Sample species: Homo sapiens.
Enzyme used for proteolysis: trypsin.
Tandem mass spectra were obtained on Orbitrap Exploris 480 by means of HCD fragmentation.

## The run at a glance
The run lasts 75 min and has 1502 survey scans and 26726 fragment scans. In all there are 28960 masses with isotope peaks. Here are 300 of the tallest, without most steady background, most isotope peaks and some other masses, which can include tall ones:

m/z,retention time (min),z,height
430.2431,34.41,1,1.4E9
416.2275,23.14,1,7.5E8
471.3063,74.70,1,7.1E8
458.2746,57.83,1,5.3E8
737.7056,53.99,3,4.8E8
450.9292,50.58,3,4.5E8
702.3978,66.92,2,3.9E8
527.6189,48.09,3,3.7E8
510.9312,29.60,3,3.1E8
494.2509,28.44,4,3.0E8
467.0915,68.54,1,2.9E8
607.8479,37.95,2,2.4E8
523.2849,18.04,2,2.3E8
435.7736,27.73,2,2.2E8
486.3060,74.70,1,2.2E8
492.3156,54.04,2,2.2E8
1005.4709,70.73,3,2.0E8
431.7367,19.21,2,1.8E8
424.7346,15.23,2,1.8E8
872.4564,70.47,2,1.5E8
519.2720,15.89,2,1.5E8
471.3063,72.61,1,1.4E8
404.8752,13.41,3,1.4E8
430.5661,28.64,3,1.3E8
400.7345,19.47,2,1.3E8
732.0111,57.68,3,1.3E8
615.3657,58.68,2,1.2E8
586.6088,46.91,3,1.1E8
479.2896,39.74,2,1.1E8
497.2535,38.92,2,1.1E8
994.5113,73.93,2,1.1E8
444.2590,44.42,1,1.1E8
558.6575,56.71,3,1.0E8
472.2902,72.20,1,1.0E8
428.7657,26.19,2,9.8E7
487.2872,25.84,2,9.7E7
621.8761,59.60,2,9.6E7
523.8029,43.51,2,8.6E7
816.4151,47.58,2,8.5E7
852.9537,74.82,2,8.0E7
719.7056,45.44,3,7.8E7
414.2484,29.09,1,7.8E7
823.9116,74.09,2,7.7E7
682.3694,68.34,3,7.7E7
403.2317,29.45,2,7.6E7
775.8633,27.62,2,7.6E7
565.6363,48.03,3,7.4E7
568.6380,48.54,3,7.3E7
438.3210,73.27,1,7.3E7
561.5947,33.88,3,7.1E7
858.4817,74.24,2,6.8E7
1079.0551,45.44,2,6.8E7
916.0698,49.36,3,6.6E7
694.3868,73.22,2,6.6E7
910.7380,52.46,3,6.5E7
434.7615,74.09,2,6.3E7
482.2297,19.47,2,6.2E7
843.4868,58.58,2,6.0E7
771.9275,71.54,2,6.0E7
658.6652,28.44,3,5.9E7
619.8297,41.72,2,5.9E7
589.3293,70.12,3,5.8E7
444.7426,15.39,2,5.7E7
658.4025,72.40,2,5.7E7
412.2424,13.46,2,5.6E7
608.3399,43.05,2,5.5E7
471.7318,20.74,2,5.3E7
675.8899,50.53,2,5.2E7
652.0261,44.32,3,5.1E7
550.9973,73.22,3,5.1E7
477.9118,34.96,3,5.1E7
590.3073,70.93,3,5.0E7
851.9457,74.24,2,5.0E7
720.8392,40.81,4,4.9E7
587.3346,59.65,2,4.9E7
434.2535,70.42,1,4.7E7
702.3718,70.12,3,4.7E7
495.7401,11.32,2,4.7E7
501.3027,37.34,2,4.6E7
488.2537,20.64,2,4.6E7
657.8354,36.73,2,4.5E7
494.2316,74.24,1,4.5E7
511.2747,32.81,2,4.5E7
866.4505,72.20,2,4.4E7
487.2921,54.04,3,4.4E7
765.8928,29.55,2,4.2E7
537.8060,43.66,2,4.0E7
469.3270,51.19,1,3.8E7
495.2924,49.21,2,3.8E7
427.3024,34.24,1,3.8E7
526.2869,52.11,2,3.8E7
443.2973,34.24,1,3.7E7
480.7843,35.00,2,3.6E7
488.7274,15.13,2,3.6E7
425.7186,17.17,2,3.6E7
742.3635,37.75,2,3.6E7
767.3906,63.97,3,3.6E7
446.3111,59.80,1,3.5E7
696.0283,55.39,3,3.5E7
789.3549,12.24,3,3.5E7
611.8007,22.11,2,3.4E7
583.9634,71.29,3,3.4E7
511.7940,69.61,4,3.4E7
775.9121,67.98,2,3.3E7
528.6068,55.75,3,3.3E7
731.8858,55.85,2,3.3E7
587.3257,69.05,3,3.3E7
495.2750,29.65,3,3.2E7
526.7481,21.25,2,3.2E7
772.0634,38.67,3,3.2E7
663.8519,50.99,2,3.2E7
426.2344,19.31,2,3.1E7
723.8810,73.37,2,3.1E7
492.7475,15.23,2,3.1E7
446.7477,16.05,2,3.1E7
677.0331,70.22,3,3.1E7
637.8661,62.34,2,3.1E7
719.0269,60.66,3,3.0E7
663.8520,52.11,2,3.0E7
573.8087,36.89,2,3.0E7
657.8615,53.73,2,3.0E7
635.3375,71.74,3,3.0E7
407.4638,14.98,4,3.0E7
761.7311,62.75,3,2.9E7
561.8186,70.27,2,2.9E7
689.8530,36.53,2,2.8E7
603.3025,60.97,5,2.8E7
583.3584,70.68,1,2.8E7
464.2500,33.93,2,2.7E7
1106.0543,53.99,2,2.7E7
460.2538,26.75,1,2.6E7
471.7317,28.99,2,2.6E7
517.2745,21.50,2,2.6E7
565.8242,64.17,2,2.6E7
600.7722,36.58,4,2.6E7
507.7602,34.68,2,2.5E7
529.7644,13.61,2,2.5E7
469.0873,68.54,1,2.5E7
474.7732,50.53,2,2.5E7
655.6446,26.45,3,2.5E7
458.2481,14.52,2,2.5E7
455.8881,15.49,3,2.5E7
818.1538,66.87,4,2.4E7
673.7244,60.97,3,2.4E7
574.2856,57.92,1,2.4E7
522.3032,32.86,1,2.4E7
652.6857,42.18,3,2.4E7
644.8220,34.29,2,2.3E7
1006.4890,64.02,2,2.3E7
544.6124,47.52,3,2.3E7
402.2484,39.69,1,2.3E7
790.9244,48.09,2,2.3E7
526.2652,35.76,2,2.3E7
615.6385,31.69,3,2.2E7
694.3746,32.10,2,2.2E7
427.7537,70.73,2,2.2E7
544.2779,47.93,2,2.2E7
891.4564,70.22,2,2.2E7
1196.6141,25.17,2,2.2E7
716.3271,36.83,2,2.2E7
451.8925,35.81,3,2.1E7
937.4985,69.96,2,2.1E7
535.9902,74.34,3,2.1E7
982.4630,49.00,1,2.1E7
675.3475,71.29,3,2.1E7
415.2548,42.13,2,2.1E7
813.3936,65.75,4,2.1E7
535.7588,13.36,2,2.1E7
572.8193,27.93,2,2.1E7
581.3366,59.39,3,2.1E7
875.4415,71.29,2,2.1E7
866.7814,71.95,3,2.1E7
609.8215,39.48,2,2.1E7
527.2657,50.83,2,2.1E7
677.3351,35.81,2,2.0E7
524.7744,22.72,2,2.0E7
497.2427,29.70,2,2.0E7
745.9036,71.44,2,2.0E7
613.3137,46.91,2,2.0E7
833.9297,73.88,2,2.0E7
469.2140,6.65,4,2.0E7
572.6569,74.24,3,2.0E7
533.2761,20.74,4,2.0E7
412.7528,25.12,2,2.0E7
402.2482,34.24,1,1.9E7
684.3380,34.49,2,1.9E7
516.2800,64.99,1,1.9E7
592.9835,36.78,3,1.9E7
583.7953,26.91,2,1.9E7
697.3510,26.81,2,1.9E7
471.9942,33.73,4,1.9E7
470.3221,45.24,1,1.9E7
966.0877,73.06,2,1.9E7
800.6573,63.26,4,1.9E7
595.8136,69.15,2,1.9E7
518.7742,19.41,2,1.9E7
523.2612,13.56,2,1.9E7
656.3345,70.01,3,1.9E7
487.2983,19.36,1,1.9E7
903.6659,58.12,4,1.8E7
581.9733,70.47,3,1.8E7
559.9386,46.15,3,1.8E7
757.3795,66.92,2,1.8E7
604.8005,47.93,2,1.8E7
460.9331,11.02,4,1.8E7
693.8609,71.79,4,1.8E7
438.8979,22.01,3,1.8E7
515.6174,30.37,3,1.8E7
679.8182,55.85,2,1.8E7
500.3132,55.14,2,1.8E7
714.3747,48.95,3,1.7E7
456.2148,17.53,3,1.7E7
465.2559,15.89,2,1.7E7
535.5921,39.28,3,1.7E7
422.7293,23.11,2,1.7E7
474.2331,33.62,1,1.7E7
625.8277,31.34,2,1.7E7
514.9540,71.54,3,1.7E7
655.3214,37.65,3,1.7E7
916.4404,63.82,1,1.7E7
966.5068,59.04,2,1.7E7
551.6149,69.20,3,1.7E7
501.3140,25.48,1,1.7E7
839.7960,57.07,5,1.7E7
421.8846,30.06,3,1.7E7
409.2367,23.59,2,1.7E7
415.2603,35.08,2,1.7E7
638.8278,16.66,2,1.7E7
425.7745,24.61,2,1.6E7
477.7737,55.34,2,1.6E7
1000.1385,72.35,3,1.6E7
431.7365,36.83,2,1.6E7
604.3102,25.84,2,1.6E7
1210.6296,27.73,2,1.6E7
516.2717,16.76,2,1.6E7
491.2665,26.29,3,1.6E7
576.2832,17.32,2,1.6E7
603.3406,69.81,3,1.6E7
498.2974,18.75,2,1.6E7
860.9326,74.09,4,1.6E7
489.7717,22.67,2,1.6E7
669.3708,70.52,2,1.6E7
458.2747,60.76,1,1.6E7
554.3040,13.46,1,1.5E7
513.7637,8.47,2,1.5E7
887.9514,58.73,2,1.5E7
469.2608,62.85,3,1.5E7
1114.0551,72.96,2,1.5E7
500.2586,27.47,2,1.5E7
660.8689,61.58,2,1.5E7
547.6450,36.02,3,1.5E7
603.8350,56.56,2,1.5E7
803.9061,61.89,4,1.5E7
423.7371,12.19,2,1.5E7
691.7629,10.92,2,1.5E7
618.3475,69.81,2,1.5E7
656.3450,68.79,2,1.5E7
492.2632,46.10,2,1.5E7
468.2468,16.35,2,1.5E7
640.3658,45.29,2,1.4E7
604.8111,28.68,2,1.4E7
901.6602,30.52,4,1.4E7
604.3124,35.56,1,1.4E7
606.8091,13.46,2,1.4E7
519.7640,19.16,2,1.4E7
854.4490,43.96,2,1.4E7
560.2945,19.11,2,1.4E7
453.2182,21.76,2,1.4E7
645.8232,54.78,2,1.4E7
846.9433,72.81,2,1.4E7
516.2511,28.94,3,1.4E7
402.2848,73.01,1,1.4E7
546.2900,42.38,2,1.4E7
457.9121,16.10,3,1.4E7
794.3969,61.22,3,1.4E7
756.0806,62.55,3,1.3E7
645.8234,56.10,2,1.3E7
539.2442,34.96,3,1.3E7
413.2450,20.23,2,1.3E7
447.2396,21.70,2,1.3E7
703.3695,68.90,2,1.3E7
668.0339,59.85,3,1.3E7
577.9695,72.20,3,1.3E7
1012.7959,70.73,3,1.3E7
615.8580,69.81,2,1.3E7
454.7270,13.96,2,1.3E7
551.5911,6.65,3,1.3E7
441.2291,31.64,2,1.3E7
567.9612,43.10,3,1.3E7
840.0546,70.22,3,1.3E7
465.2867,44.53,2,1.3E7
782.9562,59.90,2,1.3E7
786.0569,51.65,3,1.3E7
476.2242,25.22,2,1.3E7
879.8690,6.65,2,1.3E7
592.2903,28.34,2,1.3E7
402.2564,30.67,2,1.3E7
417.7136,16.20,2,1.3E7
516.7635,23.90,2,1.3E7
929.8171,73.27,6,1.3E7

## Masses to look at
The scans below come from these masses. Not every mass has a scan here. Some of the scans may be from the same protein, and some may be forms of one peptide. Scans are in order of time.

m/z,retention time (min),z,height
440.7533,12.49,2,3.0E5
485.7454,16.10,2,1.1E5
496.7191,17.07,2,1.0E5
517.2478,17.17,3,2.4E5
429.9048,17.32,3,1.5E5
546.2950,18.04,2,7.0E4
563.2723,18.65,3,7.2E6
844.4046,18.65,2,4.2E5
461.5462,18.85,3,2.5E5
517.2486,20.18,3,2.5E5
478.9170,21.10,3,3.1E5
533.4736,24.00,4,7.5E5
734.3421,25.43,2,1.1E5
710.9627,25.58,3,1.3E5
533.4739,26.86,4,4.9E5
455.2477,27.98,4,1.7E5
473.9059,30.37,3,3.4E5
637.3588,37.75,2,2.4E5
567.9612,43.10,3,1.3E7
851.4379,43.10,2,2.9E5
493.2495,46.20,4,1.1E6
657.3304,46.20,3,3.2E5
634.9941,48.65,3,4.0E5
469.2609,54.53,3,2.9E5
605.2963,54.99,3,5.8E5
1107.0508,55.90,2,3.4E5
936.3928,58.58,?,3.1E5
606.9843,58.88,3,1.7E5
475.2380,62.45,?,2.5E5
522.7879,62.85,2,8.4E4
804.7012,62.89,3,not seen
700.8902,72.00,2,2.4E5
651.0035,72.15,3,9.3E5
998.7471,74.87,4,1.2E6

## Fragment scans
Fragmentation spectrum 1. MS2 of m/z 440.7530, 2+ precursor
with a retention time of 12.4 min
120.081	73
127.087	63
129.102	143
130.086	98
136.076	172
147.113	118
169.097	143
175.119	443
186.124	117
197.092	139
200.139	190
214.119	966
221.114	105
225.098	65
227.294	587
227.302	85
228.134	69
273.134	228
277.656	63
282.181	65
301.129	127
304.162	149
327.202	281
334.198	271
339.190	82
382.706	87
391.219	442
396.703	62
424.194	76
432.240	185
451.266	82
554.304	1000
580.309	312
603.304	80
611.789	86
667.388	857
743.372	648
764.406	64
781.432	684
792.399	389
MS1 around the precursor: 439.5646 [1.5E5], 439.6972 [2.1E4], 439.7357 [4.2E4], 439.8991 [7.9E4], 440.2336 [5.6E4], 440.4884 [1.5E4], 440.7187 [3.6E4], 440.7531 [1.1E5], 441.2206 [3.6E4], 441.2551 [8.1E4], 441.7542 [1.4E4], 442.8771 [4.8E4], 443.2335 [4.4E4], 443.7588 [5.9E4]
Interpretation: VNLLHER 98%
Labelled peaks: {"y4": 554.304, "b2": 214.119, "y5": 667.388, "y6": 781.432, "y1": 175.119, "y6++": 391.219, "b3": 327.202, "y5++": 334.198, "internal NL-CO": 200.139, "p-NH3++": 432.240, "y2": 304.162, "b2-NH3": 197.092, "a2": 186.124, "y6-NH3++": 382.706, "y3-NH3": 424.194, "internal NL": 228.134, "y6-NH3": 764.406, "y4++": 277.656}

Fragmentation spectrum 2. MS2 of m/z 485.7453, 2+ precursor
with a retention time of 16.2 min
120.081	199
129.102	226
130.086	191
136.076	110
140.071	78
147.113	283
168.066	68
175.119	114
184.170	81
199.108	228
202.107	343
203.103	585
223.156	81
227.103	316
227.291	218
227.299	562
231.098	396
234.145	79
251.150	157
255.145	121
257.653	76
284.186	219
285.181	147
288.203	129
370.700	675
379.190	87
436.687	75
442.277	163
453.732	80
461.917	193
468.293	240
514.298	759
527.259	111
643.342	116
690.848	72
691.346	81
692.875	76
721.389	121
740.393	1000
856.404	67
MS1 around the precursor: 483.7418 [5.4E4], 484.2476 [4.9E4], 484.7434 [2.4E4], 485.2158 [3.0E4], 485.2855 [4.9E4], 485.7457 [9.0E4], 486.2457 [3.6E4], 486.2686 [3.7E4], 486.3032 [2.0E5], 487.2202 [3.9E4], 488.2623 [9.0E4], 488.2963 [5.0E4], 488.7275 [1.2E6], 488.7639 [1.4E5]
Interpretation: TEPEPELR 99%
Labelled peaks: {"y6": 740.393, "y4": 514.298, "y6++": 370.700, "a2": 203.103, "b2": 231.098, "internal EP": 227.103, "internal EP-CO": 199.108, "y2": 288.203, "y5": 643.342, "y1": 175.119, "y4++": 257.653}

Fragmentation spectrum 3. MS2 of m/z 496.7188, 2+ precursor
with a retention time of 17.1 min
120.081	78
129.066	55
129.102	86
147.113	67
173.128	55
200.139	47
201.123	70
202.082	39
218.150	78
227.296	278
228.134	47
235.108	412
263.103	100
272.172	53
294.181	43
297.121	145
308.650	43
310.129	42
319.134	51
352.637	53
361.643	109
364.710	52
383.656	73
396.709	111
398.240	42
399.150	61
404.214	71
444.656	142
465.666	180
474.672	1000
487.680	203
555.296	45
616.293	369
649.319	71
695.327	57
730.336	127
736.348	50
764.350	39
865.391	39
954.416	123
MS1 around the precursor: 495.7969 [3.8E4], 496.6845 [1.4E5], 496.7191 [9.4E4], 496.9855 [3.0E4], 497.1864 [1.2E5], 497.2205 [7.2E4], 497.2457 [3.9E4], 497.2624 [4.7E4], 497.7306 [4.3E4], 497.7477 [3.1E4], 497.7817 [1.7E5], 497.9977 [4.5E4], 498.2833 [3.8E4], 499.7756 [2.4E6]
Interpretation: DFNPDADAK 99%
Labelled peaks: {"a2": 235.108, "y6": 616.293, "y7": 730.336, "b2": 263.103, "y1-H2O": 129.102, "F immonium": 120.081, "y2": 218.150, "y4": 404.214, "y2-NH3": 201.123, "y1": 147.113, "internal PDAD": 399.150, "y2-H2O": 200.139, "y6++": 308.650}

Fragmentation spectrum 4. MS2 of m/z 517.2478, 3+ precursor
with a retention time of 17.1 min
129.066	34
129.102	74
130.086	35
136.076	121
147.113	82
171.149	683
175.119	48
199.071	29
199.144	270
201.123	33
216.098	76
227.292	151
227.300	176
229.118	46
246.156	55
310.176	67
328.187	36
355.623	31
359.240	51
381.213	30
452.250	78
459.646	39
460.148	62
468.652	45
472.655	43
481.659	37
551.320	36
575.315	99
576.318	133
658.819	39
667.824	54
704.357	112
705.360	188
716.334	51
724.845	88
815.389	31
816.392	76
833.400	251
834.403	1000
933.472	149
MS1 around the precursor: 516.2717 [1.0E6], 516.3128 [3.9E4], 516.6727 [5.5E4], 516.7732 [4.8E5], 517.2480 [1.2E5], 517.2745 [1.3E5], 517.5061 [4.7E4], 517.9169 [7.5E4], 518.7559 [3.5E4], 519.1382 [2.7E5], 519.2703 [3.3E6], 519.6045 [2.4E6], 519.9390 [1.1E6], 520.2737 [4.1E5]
Interpretation: TNEQ[Deamidated]M[Oxidation]HQLVAAYK 50%; or TNEQM[Oxidation]HQ[Deamidated]LVAAYK 45%
The peaks do not settle the modification site.
Labelled peaks (best match): {"Y immonium": 136.076, "y12++": 724.845, "y1": 147.113, "y4": 452.250, "b2": 216.098, "y1-H2O": 129.102, "y2": 310.176, "y11++": 667.824, "y12-NH3++": 716.334, "y11-H2O++": 658.819, "y5": 551.320, "y1-NH3": 130.086, "y3": 381.213, "b2-NH3": 199.071}

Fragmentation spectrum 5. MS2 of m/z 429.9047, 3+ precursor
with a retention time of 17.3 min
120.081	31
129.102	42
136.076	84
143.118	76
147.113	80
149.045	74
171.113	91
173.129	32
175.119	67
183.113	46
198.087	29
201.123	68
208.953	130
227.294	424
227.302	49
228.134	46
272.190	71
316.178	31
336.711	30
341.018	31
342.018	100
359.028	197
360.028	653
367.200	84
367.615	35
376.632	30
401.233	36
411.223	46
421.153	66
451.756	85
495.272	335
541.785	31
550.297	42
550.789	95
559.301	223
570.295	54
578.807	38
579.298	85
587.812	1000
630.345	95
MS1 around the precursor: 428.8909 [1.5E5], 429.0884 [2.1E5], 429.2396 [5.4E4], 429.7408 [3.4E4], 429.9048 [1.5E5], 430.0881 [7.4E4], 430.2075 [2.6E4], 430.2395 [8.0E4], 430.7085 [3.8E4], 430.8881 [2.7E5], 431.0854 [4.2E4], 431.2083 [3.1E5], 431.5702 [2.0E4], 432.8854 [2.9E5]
Interpretation: LGQSTEELRVR 99%
Labelled peaks: {"y10++": 587.812, "y8++": 495.272, "y9++": 559.301, "y9-NH3++": 550.789, "b2": 171.113, "y7++": 451.756, "y10-NH3++": 579.298, "a2": 143.118, "y4++": 272.190, "y1": 175.119, "y9-H2O++": 550.297, "y10-H2O++": 578.807, "y6++": 401.233, "y5++": 336.711}

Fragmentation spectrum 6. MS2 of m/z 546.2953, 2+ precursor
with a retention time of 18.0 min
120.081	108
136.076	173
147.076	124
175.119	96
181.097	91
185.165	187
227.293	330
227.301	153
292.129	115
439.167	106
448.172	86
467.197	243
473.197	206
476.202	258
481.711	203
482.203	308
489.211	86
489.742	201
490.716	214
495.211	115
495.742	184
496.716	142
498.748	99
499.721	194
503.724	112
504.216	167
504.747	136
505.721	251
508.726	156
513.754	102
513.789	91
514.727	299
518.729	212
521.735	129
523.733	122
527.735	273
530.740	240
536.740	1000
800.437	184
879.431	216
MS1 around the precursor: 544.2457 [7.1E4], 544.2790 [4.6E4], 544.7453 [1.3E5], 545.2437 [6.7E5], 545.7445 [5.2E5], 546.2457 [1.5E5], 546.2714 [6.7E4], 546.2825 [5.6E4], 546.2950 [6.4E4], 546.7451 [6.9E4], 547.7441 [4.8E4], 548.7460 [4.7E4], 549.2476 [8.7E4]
Interpretation: LVQYRGEVQ 35%
Labelled peaks: {"y7": 879.431, "a2": 185.165, "Y immonium": 136.076, "y1": 147.076}

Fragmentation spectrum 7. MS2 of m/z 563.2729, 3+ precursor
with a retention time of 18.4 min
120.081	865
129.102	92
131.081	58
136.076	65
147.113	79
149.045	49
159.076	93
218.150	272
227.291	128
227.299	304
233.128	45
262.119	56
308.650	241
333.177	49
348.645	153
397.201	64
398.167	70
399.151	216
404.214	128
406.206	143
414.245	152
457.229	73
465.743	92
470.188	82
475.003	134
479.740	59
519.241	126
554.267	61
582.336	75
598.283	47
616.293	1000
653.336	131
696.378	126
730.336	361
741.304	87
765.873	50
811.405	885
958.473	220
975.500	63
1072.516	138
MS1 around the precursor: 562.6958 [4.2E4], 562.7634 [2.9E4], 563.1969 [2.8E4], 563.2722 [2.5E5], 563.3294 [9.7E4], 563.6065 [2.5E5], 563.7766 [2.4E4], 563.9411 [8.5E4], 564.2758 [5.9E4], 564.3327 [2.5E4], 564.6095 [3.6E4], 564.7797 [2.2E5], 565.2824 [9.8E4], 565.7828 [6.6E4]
Relative to scan 3, the neutral mass is about 695.37 Da heavier. Shared peaks include that scan's y1, y2, y4, y6, y6++ and y7. Moved by the same mass: that scan's b2 to 958.473 (b9 here).
Interpretation: GTVRPANDFNPDADAK 99%
Labelled peaks: {"y6": 616.293, "b8": 811.405, "F immonium": 120.081, "y7": 730.336, "y2": 218.150, "y6++": 308.650, "b9": 958.473, "internal PDAD": 399.151, "b4": 414.245, "b8++": 406.206, "b10": 1072.516, "y4": 404.214, "b7": 696.378, "y5": 519.241, "b2": 159.076, "y1-H2O": 129.102, "internal PDADA": 470.188, "y1": 147.113, "b6": 582.336, "internal PAND": 398.167, "b8-H2O++": 397.201, "b9++": 479.740, "a2": 131.081, "internal FN": 262.119, "y3": 333.177, "y6-H2O": 598.283}

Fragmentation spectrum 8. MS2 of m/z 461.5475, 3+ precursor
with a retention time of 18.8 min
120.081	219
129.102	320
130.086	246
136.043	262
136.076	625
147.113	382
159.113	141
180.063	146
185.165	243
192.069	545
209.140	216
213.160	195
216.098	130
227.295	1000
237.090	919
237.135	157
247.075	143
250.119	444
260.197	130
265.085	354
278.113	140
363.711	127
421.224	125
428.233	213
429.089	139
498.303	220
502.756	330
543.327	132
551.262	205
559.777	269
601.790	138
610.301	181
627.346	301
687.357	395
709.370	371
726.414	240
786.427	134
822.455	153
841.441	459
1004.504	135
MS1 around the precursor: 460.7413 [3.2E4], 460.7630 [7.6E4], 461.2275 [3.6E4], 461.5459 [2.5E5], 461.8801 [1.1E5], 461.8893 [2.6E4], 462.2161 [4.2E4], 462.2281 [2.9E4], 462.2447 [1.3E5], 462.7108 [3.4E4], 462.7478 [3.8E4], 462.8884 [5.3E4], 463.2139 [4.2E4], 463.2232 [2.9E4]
Interpretation: M[Dioxidation]TNYDVEHTIK 90%
Labelled peaks: {"a2": 237.090, "Y immonium": 136.076, "y7": 841.441, "internal NY-CO": 250.119, "y1": 147.113, "b2": 265.085, "y8++": 502.756, "y1-H2O": 129.102, "y5": 627.346, "y9++": 559.777, "a1": 136.043, "y1-NH3": 130.086, "y6": 726.414, "y4": 498.303, "y9-NH3++": 551.262, "y10++": 610.301, "b2-H2O": 247.075, "internal NY": 278.113, "y10-NH3++": 601.790, "y8": 1004.504, "y2": 260.197, "internal TN": 216.098, "y6++": 363.711, "y7++": 421.224}

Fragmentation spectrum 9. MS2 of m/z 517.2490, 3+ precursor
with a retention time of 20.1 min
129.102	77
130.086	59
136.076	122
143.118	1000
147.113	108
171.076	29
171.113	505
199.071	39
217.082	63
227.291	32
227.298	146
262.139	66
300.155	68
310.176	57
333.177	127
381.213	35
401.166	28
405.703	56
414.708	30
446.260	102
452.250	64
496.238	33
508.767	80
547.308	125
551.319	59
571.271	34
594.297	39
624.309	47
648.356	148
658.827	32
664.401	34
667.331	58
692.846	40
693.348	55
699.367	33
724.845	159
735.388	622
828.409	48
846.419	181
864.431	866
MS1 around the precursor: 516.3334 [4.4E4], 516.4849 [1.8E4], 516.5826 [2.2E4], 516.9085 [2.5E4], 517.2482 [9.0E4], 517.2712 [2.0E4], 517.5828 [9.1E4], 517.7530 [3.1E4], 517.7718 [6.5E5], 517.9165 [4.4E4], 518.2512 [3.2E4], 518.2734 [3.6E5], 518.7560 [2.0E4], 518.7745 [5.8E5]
Interpretation: TN[Deamidated]EQM[Oxidation]HQLVAAYK 98%
Labelled peaks: {"y12++": 724.845, "Y immonium": 136.076, "y1": 147.113, "y1-H2O": 129.102, "y4": 452.250, "b2": 217.082, "y5": 551.319, "y1-NH3": 130.086, "y11++": 667.331, "y2": 310.176, "y12-CH4SO++ M+1": 693.348, "y12-CH4SO++": 692.846, "b2-H2O": 199.071, "y10-NH3++": 594.297, "y3": 381.213, "y6": 664.401}

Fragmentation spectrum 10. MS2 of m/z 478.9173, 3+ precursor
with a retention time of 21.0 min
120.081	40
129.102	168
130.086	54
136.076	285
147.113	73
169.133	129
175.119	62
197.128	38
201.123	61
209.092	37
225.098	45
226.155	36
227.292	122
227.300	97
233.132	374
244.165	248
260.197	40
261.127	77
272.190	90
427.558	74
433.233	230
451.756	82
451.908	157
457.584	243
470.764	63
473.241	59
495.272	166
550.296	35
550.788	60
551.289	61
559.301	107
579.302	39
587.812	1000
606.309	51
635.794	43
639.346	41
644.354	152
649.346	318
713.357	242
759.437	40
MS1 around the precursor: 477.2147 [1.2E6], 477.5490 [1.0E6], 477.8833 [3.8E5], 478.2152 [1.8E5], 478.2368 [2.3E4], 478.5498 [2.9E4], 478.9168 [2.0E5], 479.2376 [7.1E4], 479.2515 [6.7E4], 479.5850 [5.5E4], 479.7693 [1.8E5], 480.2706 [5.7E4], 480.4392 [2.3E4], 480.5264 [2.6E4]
Compared with scan 5, this peptide measures about 147.04 Da heavier. The peaks in common include that scan's y1, y4++, y7++, y8++, y9++ and y10++.
Interpretation: M[Oxidation]LGQSTEELRVR 99%
Labelled peaks: {"y10++": 587.812, "a2": 233.132, "p-CH4SO+++": 457.584, "y8++": 495.272, "y11++": 644.354, "y9++": 559.301, "y4++": 272.190, "y7++": 451.756, "b2": 261.127, "y1": 175.119, "y9-NH3++ M+1": 551.289, "y9-NH3++": 550.788, "p-NH3+++": 473.241, "y10-NH3++": 579.302, "b2-CH4SO": 197.128, "y9-H2O++": 550.296}

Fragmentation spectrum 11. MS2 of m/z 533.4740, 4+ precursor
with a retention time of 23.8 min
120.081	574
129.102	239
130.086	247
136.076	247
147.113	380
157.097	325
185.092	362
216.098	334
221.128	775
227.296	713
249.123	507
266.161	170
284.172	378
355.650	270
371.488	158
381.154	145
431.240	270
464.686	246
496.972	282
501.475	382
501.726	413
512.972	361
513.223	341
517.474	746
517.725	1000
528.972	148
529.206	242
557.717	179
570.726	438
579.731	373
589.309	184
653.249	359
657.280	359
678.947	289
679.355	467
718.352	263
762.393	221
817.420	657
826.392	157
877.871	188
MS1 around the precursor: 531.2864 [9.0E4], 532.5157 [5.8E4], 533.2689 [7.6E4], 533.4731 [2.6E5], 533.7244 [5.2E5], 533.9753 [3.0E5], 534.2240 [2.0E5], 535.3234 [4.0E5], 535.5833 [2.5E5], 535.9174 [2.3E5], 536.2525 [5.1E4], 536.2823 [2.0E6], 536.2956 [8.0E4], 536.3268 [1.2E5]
Interpretation: PSQMEHAM[Oxidation]ETMM[Dioxidation]FTFHK 45%; or PSQMEHAM[Oxidation]ETM[Dioxidation]MFTFHK 30%; or PSQMEHAMETM[Dioxidation]M[Oxidation]FTFHK 10%
The peaks do not settle the modification site.
Labelled peaks (best match): {"p-CH4SO++++ M+1": 517.725, "p-CH4SO++++": 517.474, "F immonium": 120.081, "y5": 679.355, "b10-H2O++": 570.726, "y1": 147.113, "y2": 284.172, "b10++": 579.731, "b2": 185.092, "a2": 157.097, "b6++": 355.650, "y3": 431.240, "y1-NH3": 130.086, "b8++": 464.686, "b9++": 529.206, "y1-H2O": 129.102, "y2-H2O": 266.161, "p-H2O++++": 528.972}

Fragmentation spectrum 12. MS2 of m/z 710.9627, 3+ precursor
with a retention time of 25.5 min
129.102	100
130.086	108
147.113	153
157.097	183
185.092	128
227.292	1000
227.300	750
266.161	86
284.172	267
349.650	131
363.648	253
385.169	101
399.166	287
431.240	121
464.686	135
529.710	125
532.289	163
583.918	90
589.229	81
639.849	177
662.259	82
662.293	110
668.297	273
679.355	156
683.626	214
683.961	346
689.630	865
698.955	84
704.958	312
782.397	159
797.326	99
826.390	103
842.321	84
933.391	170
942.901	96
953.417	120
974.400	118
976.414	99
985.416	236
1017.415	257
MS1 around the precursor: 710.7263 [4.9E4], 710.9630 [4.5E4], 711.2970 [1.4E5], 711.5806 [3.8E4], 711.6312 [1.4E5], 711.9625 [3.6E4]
Interpretation: PSQM[Oxidation]EHAMETM[Dioxidation]MFTFHK 45%; or PSQM[Oxidation]EHAMETMM[Dioxidation]FTFHK 30%; or PSQM[Oxidation]EHAM[Dioxidation]ETMMFTFHK 10%
The peaks do not settle the modification site.
Labelled peaks (best match): {"p-CH4SO+++": 689.630, "p-H2O+++": 704.958, "b7++": 399.166, "y2": 284.172, "y16++": 1017.415, "b6++": 363.648, "y16-CH4SO++": 985.416, "a2": 157.097, "y4": 532.289, "y5": 679.355, "y1": 147.113, "b8++": 464.686, "b2": 185.092, "y3": 431.240, "b6-CH4SO": 662.293, "y1-NH3": 130.086, "y1-H2O": 129.102, "b7": 797.326, "y2-H2O": 266.161, "b5": 589.229}

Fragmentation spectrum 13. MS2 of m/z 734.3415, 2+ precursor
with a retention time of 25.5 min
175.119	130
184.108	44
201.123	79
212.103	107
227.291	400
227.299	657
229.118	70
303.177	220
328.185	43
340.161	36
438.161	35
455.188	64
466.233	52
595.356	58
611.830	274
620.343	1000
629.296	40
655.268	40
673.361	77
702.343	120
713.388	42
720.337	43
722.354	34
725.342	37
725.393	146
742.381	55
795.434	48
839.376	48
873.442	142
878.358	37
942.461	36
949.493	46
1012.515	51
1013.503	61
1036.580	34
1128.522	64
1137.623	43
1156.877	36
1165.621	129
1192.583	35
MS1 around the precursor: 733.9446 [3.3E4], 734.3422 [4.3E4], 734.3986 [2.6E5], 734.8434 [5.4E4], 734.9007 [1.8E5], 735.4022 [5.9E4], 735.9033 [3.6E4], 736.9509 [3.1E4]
Interpretation: PNQDAEALYTAM[Oxidation]K 99%
Labelled peaks: {"p-CH4SO++": 702.343, "b2": 212.103, "b4": 455.188, "y10": 1128.522, "y9": 1013.503, "y6": 742.381, "y4": 466.233, "y9-CH4SO": 949.493, "a2": 184.108, "b6": 655.268, "y5": 629.296, "p-H2O++": 725.342, "b3": 340.161, "y8": 942.461, "b4-NH3": 438.161, "y11-CH4SO": 1192.583}

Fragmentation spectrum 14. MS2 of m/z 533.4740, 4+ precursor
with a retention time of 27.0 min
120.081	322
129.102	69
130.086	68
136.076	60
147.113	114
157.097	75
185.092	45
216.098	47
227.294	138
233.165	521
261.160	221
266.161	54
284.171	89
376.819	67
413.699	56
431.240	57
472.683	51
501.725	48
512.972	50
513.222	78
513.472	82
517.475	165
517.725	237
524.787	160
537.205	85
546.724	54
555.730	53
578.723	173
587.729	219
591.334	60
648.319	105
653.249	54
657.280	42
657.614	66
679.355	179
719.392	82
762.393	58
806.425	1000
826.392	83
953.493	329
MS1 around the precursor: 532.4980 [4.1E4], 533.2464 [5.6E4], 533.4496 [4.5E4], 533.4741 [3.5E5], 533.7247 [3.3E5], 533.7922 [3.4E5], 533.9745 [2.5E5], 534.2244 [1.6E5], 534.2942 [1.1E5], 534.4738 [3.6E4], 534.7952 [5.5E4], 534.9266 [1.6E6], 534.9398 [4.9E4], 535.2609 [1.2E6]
Interpretation: PSQMEHAM[Dioxidation]ETMM[Oxidation]FTFHK 45%; or PSQM[Dioxidation]EHAMETMM[Oxidation]FTFHK 40%
The peaks do not settle the modification site.
Labelled peaks (best match): {"F immonium": 120.081, "p-CH4SO++++ M+1": 517.725, "b10++": 587.729, "y5": 679.355, "b10-H2O++": 578.723, "p-CH4SO++++": 517.475, "y1": 147.113, "y2": 284.171, "b9++": 537.205, "y6": 826.392, "a2": 157.097, "y1-H2O": 129.102, "y1-NH3": 130.086, "y6-CH4SO": 762.393, "y3": 431.240, "y6++": 413.699, "y2-H2O": 266.161, "b11++": 653.249, "b8++": 472.683, "b2": 185.092}

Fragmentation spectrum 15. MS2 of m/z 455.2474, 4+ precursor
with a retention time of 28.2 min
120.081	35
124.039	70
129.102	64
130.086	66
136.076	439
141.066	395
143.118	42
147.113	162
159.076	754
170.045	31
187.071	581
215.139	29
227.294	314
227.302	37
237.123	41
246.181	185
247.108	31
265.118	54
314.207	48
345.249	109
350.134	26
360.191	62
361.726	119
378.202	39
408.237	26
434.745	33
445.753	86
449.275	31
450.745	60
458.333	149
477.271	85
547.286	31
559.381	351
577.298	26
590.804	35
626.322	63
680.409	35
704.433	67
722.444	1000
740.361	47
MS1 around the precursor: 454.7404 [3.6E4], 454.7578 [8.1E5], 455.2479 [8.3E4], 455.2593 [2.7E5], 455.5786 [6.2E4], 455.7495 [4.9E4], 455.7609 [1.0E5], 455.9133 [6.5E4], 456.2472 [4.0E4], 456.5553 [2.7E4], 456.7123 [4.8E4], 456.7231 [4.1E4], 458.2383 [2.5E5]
Interpretation: EHLDRLM[Oxidation]NLPLHSVK 60%
Labelled peaks: {"y2": 246.181, "y1": 147.113, "y8-NH3++": 445.753, "y1-NH3": 130.086, "y1-H2O": 129.102, "p-H2O++++": 450.745, "y6": 680.409}
Likely interfering peptide: GEYTLVVK [z=2] - b2 187.071, y3 345.249, b3 350.134, y4 458.333, y5 559.381, y6 722.444

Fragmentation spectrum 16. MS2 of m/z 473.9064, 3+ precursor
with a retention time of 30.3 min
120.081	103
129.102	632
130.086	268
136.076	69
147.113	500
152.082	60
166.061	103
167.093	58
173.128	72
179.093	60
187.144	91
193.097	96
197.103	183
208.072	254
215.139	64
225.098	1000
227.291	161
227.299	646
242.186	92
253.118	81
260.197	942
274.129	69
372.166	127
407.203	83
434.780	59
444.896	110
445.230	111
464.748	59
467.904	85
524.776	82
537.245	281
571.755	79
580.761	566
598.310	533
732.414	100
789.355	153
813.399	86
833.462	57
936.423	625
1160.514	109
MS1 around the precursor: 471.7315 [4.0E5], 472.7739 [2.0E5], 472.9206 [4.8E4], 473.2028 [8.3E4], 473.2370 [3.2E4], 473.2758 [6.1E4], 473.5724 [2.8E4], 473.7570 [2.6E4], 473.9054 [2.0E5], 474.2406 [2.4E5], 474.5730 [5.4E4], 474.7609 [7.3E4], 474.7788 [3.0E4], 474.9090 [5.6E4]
Interpretation: SHFGRDLMTDLK 90%
Labelled peaks: {"b2": 225.098, "y2": 260.197, "y1-H2O": 129.102, "b10++": 580.761, "y10++": 598.310, "y1": 147.113, "y1-NH3": 130.086, "a2": 197.103, "b3": 372.166, "y11+++ M+1": 445.230, "y11+++": 444.896, "b10": 1160.514, "F immonium": 120.081, "y2-H2O": 242.186, "b7": 813.399, "p-H2O+++": 467.904, "b7++": 407.203, "y9++": 524.776, "b10-H2O++": 571.755}

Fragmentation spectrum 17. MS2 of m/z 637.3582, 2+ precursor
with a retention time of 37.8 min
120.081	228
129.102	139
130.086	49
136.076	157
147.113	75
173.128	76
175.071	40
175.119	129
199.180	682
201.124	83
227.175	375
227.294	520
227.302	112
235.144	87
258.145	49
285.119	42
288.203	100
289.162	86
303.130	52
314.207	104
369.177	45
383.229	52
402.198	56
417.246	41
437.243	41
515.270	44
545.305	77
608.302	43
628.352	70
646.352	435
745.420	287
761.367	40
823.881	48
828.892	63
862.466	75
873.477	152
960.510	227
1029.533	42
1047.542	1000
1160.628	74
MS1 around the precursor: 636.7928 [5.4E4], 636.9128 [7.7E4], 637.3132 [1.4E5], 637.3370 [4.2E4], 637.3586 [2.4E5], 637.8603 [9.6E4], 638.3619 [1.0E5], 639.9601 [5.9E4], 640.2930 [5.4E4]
Interpretation: LLSSQVTQELR 99%
Labelled peaks: {"y9": 1047.542, "a2": 199.180, "y5": 646.352, "b2": 227.175, "y6": 745.420, "y8": 960.510, "y7": 873.477, "y1": 175.119, "b3": 314.207, "y2": 288.203, "internal LS": 201.124, "y4": 545.305, "internal LS-CO": 173.128, "y10": 1160.628, "p-H2O++": 628.352, "internal SSQV": 402.198, "internal SSQ": 303.130, "b4-H2O": 383.229, "y9-H2O++": 515.270, "y9-H2O": 1029.533, "internal SSQ-H2O": 285.119, "y3": 417.246, "y7++": 437.243, "internal SS": 175.071}

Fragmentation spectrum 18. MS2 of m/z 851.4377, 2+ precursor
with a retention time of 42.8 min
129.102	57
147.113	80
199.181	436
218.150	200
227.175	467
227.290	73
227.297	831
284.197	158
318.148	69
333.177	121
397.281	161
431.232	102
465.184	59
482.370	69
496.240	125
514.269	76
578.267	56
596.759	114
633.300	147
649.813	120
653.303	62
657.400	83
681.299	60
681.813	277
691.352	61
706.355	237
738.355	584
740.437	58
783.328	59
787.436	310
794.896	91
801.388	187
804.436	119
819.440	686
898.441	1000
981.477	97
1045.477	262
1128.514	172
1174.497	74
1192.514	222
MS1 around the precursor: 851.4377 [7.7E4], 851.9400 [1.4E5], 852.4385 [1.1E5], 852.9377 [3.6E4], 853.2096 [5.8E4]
Interpretation: LILGLM[Oxidation]M[Oxidation]PPAHYDAK 99%
Labelled peaks: {"y8": 898.441, "p-CH4SO++": 819.440, "y13++": 738.355, "b2": 227.175, "a2": 199.181, "y12++": 681.813, "y9": 1045.477, "y13-CH4SO++": 706.355, "y10": 1192.514, "y2": 218.150, "y7": 801.388, "y10-CH4SO": 1128.514, "b4": 397.281, "internal ILG": 284.197, "y5": 633.300, "y4": 496.240, "y3": 333.177, "y12-CH4SO++": 649.813, "b7": 804.436, "y10++": 596.759, "internal LGLM[Oxidation]": 431.232, "y9-CH4SO": 981.477, "y14++": 794.896, "b6": 657.400, "y1": 147.113, "y10-H2O": 1174.497, "internal GLM[Oxidation]": 318.148, "y11++": 653.303, "internal PPAHYD": 681.299, "internal GLM[Oxidation]M[Oxidation]": 465.184, "b7-CH4SO": 740.437, "y1-H2O": 129.102}

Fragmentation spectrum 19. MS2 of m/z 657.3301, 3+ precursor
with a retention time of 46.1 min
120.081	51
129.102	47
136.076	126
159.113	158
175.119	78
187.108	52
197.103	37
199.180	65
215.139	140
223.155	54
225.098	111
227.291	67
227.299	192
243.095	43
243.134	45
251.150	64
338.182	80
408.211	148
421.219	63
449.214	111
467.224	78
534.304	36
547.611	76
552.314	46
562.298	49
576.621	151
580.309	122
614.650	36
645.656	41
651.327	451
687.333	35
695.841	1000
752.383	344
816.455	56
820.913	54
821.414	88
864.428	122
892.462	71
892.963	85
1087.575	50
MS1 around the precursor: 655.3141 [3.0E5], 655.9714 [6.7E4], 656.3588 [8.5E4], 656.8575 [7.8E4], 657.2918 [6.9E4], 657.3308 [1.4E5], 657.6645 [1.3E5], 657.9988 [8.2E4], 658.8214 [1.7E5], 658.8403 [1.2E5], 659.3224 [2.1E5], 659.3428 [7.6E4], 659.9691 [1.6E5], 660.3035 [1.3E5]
Interpretation: ELSHLPSLYDYSAYRR 90%
Labelled peaks: {"y11++": 695.841, "p-H2O+++": 651.327, "y12++": 752.383, "y14+++": 576.621, "y6++": 408.211, "a2": 215.139, "Y immonium": 136.076, "b5": 580.309, "y14++": 864.428, "b4-H2O": 449.214, "internal SH": 225.098, "y13++ M+1": 821.414, "internal LSH": 338.182, "y1": 175.119, "b4": 467.224, "y13+++": 547.611, "internal HL": 251.150, "internal HL-CO": 223.155, "y13++": 820.913, "b5-H2O": 562.298, "a5": 552.314, "b2": 243.134, "internal SH-CO": 197.103, "y11-NH3++": 687.333}

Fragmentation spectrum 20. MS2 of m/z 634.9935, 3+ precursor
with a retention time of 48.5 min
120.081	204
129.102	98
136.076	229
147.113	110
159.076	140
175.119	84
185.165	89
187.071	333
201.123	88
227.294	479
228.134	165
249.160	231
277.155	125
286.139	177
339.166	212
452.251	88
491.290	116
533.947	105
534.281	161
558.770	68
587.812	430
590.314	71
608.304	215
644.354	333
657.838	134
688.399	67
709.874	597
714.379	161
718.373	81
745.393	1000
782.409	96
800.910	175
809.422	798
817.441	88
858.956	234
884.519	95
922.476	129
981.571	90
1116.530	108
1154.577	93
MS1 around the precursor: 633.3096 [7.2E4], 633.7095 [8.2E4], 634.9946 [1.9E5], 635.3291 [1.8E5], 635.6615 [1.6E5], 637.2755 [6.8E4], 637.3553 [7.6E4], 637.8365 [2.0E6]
Against scan 5, this peptide measures about 615.27 Da heavier. Recurring here: that scan's y1 and y10++. Shifted by that mass, divided by the ion's charge: that scan's y5++ to 644.354 (y11++ here).
Interpretation: GEVQAMLGQSTEELRVR 90%
Labelled peaks: {"y13++": 745.393, "y14++": 809.422, "y12++": 709.874, "y10++": 587.812, "b2": 187.071, "y11++": 644.354, "y15++": 858.956, "b3": 286.139, "y14-NH3++": 800.910, "internal VQ": 228.134, "a2": 159.076, "y1": 175.119}

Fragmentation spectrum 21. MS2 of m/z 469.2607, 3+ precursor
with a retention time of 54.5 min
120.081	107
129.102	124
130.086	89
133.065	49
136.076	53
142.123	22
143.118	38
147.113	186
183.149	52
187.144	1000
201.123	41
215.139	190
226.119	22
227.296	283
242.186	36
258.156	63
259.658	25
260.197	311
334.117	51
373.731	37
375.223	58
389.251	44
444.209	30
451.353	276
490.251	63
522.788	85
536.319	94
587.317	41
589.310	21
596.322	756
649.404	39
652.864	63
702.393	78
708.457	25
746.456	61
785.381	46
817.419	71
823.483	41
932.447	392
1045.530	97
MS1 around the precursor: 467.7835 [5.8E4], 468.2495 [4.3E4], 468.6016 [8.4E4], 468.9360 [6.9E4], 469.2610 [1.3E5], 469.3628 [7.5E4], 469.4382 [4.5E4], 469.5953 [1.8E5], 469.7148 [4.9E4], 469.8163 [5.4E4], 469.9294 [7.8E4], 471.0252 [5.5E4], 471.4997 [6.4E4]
Interpretation: TLFGRDLLDDLK 99%
Labelled peaks: {"a2": 187.144, "y10++": 596.322, "y2": 260.197, "b2": 215.139, "y1": 147.113, "y1-H2O": 129.102, "F immonium": 120.081, "y1-NH3": 130.086, "y9++": 522.788, "y11++": 652.864, "y4": 490.251, "y3": 375.223, "y10-H2O++": 587.317, "y2-H2O": 242.186}
Likely interfering peptide: LSDAGITPLFLTR [z=3] - b2 201.123, y3 389.251, b5 444.209, y4 536.319, y5 649.404, y6 746.456

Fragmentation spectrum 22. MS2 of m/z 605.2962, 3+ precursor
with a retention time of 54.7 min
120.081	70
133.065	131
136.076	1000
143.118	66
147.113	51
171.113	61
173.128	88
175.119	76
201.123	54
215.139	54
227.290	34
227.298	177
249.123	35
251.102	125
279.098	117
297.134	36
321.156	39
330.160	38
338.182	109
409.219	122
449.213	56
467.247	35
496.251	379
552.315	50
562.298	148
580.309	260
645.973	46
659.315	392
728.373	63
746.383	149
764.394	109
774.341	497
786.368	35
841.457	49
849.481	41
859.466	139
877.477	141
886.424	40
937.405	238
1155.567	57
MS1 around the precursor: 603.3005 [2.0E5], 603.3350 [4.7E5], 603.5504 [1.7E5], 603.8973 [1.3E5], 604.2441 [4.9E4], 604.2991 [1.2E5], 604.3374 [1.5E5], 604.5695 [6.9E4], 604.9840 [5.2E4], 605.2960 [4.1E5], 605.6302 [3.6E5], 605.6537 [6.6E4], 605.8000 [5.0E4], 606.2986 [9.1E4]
Interpretation: ELSHLPSLYDYSAYR 99%
Labelled peaks: {"Y immonium": 136.076, "y6": 774.341, "y5": 659.315, "y4": 496.251, "b5": 580.309, "y7": 937.405, "b7-H2O": 746.383, "b5-H2O": 562.298, "b8": 877.477, "b8-H2O": 859.466, "internal YS": 251.102, "y3": 409.219, "internal YD": 279.098, "y2": 338.182, "b7": 764.394, "internal LS-CO": 173.128, "y1": 175.119, "b10": 1155.567, "b4-H2O": 449.213, "internal LS": 201.123, "a2": 215.139, "a5": 552.315, "a8": 849.481, "y2-NH3": 321.156}

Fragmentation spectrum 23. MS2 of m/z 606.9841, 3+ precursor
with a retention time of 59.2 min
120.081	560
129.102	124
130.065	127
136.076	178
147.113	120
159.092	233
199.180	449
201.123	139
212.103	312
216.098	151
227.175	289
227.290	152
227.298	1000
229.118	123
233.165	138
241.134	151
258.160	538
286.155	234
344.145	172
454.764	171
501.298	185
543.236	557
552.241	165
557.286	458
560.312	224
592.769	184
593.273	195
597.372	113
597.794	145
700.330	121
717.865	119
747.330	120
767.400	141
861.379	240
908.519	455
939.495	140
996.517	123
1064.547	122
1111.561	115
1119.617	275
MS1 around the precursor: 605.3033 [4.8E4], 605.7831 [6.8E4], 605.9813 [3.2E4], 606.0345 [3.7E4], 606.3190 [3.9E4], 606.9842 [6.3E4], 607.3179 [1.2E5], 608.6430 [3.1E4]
Interpretation: WVVEDAPNPDVLLSHK 90%
Labelled peaks: {"a2": 258.160, "y8": 908.519, "y10": 1119.617, "b2": 286.155, "W immonium": 159.092, "y10++": 560.312, "internal VED": 344.145, "y8++": 454.764, "y14++": 767.400, "y1-H2O": 129.102, "b6": 700.330, "y1": 147.113, "y13++": 717.865, "y5": 597.372}

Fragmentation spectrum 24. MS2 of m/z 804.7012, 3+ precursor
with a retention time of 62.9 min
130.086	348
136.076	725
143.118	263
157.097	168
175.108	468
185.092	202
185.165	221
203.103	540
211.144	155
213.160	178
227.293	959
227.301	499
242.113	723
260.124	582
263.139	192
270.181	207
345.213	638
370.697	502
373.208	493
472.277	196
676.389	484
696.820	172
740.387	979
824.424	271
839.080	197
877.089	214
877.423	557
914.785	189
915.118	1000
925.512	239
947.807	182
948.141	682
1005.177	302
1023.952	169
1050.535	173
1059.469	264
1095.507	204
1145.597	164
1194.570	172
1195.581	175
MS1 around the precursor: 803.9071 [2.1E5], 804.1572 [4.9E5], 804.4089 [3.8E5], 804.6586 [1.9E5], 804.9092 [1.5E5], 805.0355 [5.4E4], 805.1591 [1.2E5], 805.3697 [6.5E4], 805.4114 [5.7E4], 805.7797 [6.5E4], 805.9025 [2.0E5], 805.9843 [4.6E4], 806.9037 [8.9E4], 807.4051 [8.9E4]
Interpretation: YRGSIHDFPGFDPNQDAEALY 55%
Labelled peaks: {"Y immonium": 136.076, "b19++": 1059.469, "b12++": 696.820, "b18++": 1023.952}

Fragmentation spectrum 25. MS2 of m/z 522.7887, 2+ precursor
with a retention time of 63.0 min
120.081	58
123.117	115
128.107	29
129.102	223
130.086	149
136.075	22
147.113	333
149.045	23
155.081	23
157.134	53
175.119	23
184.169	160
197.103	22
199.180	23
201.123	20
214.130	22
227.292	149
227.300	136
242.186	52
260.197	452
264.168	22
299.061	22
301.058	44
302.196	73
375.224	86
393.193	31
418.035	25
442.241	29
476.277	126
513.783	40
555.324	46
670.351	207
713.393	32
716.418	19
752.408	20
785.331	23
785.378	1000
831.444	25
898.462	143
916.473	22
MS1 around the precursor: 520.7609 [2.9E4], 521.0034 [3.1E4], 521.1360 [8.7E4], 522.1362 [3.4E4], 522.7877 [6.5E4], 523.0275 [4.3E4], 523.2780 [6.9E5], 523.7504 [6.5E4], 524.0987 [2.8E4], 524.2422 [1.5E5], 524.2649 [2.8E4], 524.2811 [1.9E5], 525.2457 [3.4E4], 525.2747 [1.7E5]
Interpretation: GRDLIDDLK 50%; or GRDLLDDLK 50%
I/L variants: identical fragment masses.
Labelled peaks (best match): {"b7": 785.378, "y2": 260.197, "y1": 147.113, "y1-H2O": 129.102, "b6": 670.351, "y1-NH3": 130.086, "b8": 898.462, "y3": 375.224, "y2-H2O": 242.186, "b5": 555.324, "p-H2O++": 513.783, "b7++": 393.193, "b4": 442.241, "y7": 831.444, "b2-NH3": 197.103, "b2": 214.130, "y6": 716.418}

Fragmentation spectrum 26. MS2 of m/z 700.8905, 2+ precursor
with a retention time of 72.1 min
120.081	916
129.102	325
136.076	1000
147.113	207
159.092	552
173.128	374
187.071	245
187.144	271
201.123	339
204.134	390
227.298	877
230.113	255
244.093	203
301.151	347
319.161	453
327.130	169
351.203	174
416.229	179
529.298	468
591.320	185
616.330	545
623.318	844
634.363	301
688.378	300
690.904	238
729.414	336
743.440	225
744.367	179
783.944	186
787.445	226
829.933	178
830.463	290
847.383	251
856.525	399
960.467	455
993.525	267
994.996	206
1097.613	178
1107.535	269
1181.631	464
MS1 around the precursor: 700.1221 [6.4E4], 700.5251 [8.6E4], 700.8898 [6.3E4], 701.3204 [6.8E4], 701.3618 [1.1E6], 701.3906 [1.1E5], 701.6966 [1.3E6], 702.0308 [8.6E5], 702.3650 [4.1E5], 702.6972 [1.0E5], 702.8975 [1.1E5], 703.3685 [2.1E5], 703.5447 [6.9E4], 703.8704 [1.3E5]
Interpretation: EGGTSILDNLLLR 90%
Labelled peaks: {"y7": 856.525, "b2": 187.071, "y6": 743.440, "b3": 244.093, "b4-H2O": 327.130}

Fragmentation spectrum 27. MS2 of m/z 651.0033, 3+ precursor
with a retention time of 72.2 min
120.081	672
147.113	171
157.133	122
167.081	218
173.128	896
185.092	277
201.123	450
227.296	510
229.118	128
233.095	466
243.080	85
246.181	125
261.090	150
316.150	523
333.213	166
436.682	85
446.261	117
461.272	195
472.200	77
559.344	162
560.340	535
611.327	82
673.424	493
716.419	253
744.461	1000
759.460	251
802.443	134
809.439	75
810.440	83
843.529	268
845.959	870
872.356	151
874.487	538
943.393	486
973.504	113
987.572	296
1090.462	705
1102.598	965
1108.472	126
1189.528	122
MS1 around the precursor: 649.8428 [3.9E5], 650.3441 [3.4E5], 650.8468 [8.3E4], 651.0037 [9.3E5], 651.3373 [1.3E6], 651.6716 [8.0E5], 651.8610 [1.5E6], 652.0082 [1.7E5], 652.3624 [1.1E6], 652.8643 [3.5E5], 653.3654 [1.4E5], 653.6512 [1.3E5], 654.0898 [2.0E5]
Interpretation: EMSGDVRDAFVAIVQSVK 99%
Labelled peaks: {"y7": 744.461, "y16++": 845.959, "b10-H2O": 1090.462, "F immonium": 120.081, "y5": 560.340, "y6": 673.424, "b9-H2O": 943.393, "a2": 233.095, "y8": 843.529, "y13++": 716.419, "y4": 461.272, "y1": 147.113, "y3": 333.213, "b8-H2O": 872.356, "b2": 261.090, "y15++": 802.443, "b10": 1108.472, "y2": 246.181, "b11-H2O": 1189.528, "b8-H2O++": 436.682, "b2-H2O": 243.080, "b9-H2O++": 472.200}
Likely interfering peptide: SLDLDSIIAEVK [z=2] - b2 201.123, b3 316.150, y4 446.261, y5 559.344, y7 759.460, y8 874.487, y9 987.572, y10 1102.598

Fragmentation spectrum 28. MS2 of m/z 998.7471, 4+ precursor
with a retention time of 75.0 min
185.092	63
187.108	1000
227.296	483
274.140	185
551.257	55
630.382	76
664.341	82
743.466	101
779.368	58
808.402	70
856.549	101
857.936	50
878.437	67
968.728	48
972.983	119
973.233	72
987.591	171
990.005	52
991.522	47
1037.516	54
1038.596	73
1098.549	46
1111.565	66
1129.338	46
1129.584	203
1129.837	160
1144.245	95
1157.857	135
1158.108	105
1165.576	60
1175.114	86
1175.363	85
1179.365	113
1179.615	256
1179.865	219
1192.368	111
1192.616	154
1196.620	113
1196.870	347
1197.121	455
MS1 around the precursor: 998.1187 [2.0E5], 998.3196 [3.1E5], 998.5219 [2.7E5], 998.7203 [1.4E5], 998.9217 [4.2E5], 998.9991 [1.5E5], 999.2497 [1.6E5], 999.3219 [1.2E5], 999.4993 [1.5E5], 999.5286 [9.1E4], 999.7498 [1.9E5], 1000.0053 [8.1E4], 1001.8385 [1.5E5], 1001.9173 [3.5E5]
Interpretation: M[Oxidation]LVVLLQGTREEDDVVSEDLVQQDVQDLYEAGELK 60%
Labelled peaks: {"b20++": 1129.584, "y17-H2O++": 972.983, "b14++": 808.402, "y10": 1165.576, "y9": 1037.516, "b15++": 857.936}

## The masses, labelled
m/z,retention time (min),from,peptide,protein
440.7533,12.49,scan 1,VNLLHER,NIBAN1
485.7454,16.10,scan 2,TEPEPELR,APOE
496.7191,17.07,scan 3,DFNPDADAK,ANXA6
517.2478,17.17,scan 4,TNEQ[Deamidated]M[Oxidation]HQLVAAYK (site uncertain),ANXA6
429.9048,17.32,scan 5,LGQSTEELRVR,APOE
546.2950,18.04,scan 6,LVQYRGEVQ (only a guess),"APOE, if the peptide is right"
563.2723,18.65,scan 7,GTVRPANDFNPDADAK,ANXA6
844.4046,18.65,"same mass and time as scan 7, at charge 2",GTVRPANDFNPDADAK,ANXA6
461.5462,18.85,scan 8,M[Dioxidation]TNYDVEHTIK,ANXA6
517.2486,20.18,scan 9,TN[Deamidated]EQM[Oxidation]HQLVAAYK,ANXA6
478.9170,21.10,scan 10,M[Oxidation]LGQSTEELRVR,APOE
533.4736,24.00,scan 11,PSQMEHAM[Oxidation]ETMM[Dioxidation]FTFHK (site uncertain),S100A10
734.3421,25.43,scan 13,PNQDAEALYTAM[Oxidation]K,ANXA6
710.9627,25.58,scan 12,PSQM[Oxidation]EHAMETM[Dioxidation]MFTFHK (site uncertain),S100A10
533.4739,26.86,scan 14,PSQMEHAM[Dioxidation]ETMM[Oxidation]FTFHK (site uncertain),S100A10
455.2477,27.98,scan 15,EHLDRLM[Oxidation]NLPLHSVK (uncertain),"NIBAN1, if the peptide is right"
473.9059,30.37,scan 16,SHFGRDLMTDLK,ANXA6
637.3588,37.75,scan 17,LLSSQVTQELR,APOE
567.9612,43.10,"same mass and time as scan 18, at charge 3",LILGLM[Oxidation]M[Oxidation]PPAHYDAK,ANXA6
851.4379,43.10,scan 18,LILGLM[Oxidation]M[Oxidation]PPAHYDAK,ANXA6
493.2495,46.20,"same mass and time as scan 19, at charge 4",ELSHLPSLYDYSAYRR,C7
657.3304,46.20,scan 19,ELSHLPSLYDYSAYRR,C7
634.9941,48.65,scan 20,GEVQAMLGQSTEELRVR,APOE
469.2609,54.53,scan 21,TLFGRDLLDDLK,ANXA5
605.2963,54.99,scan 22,ELSHLPSLYDYSAYR,C7
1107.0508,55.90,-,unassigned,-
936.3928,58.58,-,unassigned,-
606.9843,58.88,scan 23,WVVEDAPNPDVLLSHK,NIBAN1
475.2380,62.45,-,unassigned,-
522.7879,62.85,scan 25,GRDLIDDLK (I or L uncertain),ANXA5 (or a close relative)
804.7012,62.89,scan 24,YRGSIHDFPGFDPNQDAEALY (uncertain),"ANXA6, if the peptide is right"
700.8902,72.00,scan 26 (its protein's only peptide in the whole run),EGGTSILDNLLLR,NPR2 (rests on one peptide)
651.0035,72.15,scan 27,EMSGDVRDAFVAIVQSVK,ANXA6
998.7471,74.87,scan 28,M[Oxidation]LVVLLQGTREEDDVVSEDLVQQDVQDLYEAGELK (uncertain),"ANXA6, if the peptide is right"

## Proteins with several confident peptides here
- Scans 1 and 23: 2 peptides of Protein Niban 1 (NIBAN1, Q9BZQ8). These scans cover residues 413-419 and 893-908 of its 928 residues. Scan 15 may belong here too.
- Scans 2, 5, 10, 17 and 20: 5 peptides of Apolipoprotein E (APOE, P02649). These scans cover residues 26-33, 69-79 and 138-154 of its 317 residues. Scan 6 may belong here too.
- Scans 3, 4, 7, 8, 9, 13, 16, 18 and 27: 8 peptides of Annexin A6 (ANXA6, P08133). These scans cover residues 22-34, 123-135, 355-370, 407-418, 428-442, 569-579 and 581-598 of its 673 residues. Scans 24 and 28 may belong here too.
- Scans 19 and 22: 2 peptides of Complement component C7 (C7, P10643). These scans cover residues 279-294 of its 843 residues.
- Scans 21 and 25: 2 peptides of Annexin A5 (ANXA5, P08758). These scans cover residues 59-70 of its 320 residues. 1 of the peptides could also come from a close relative.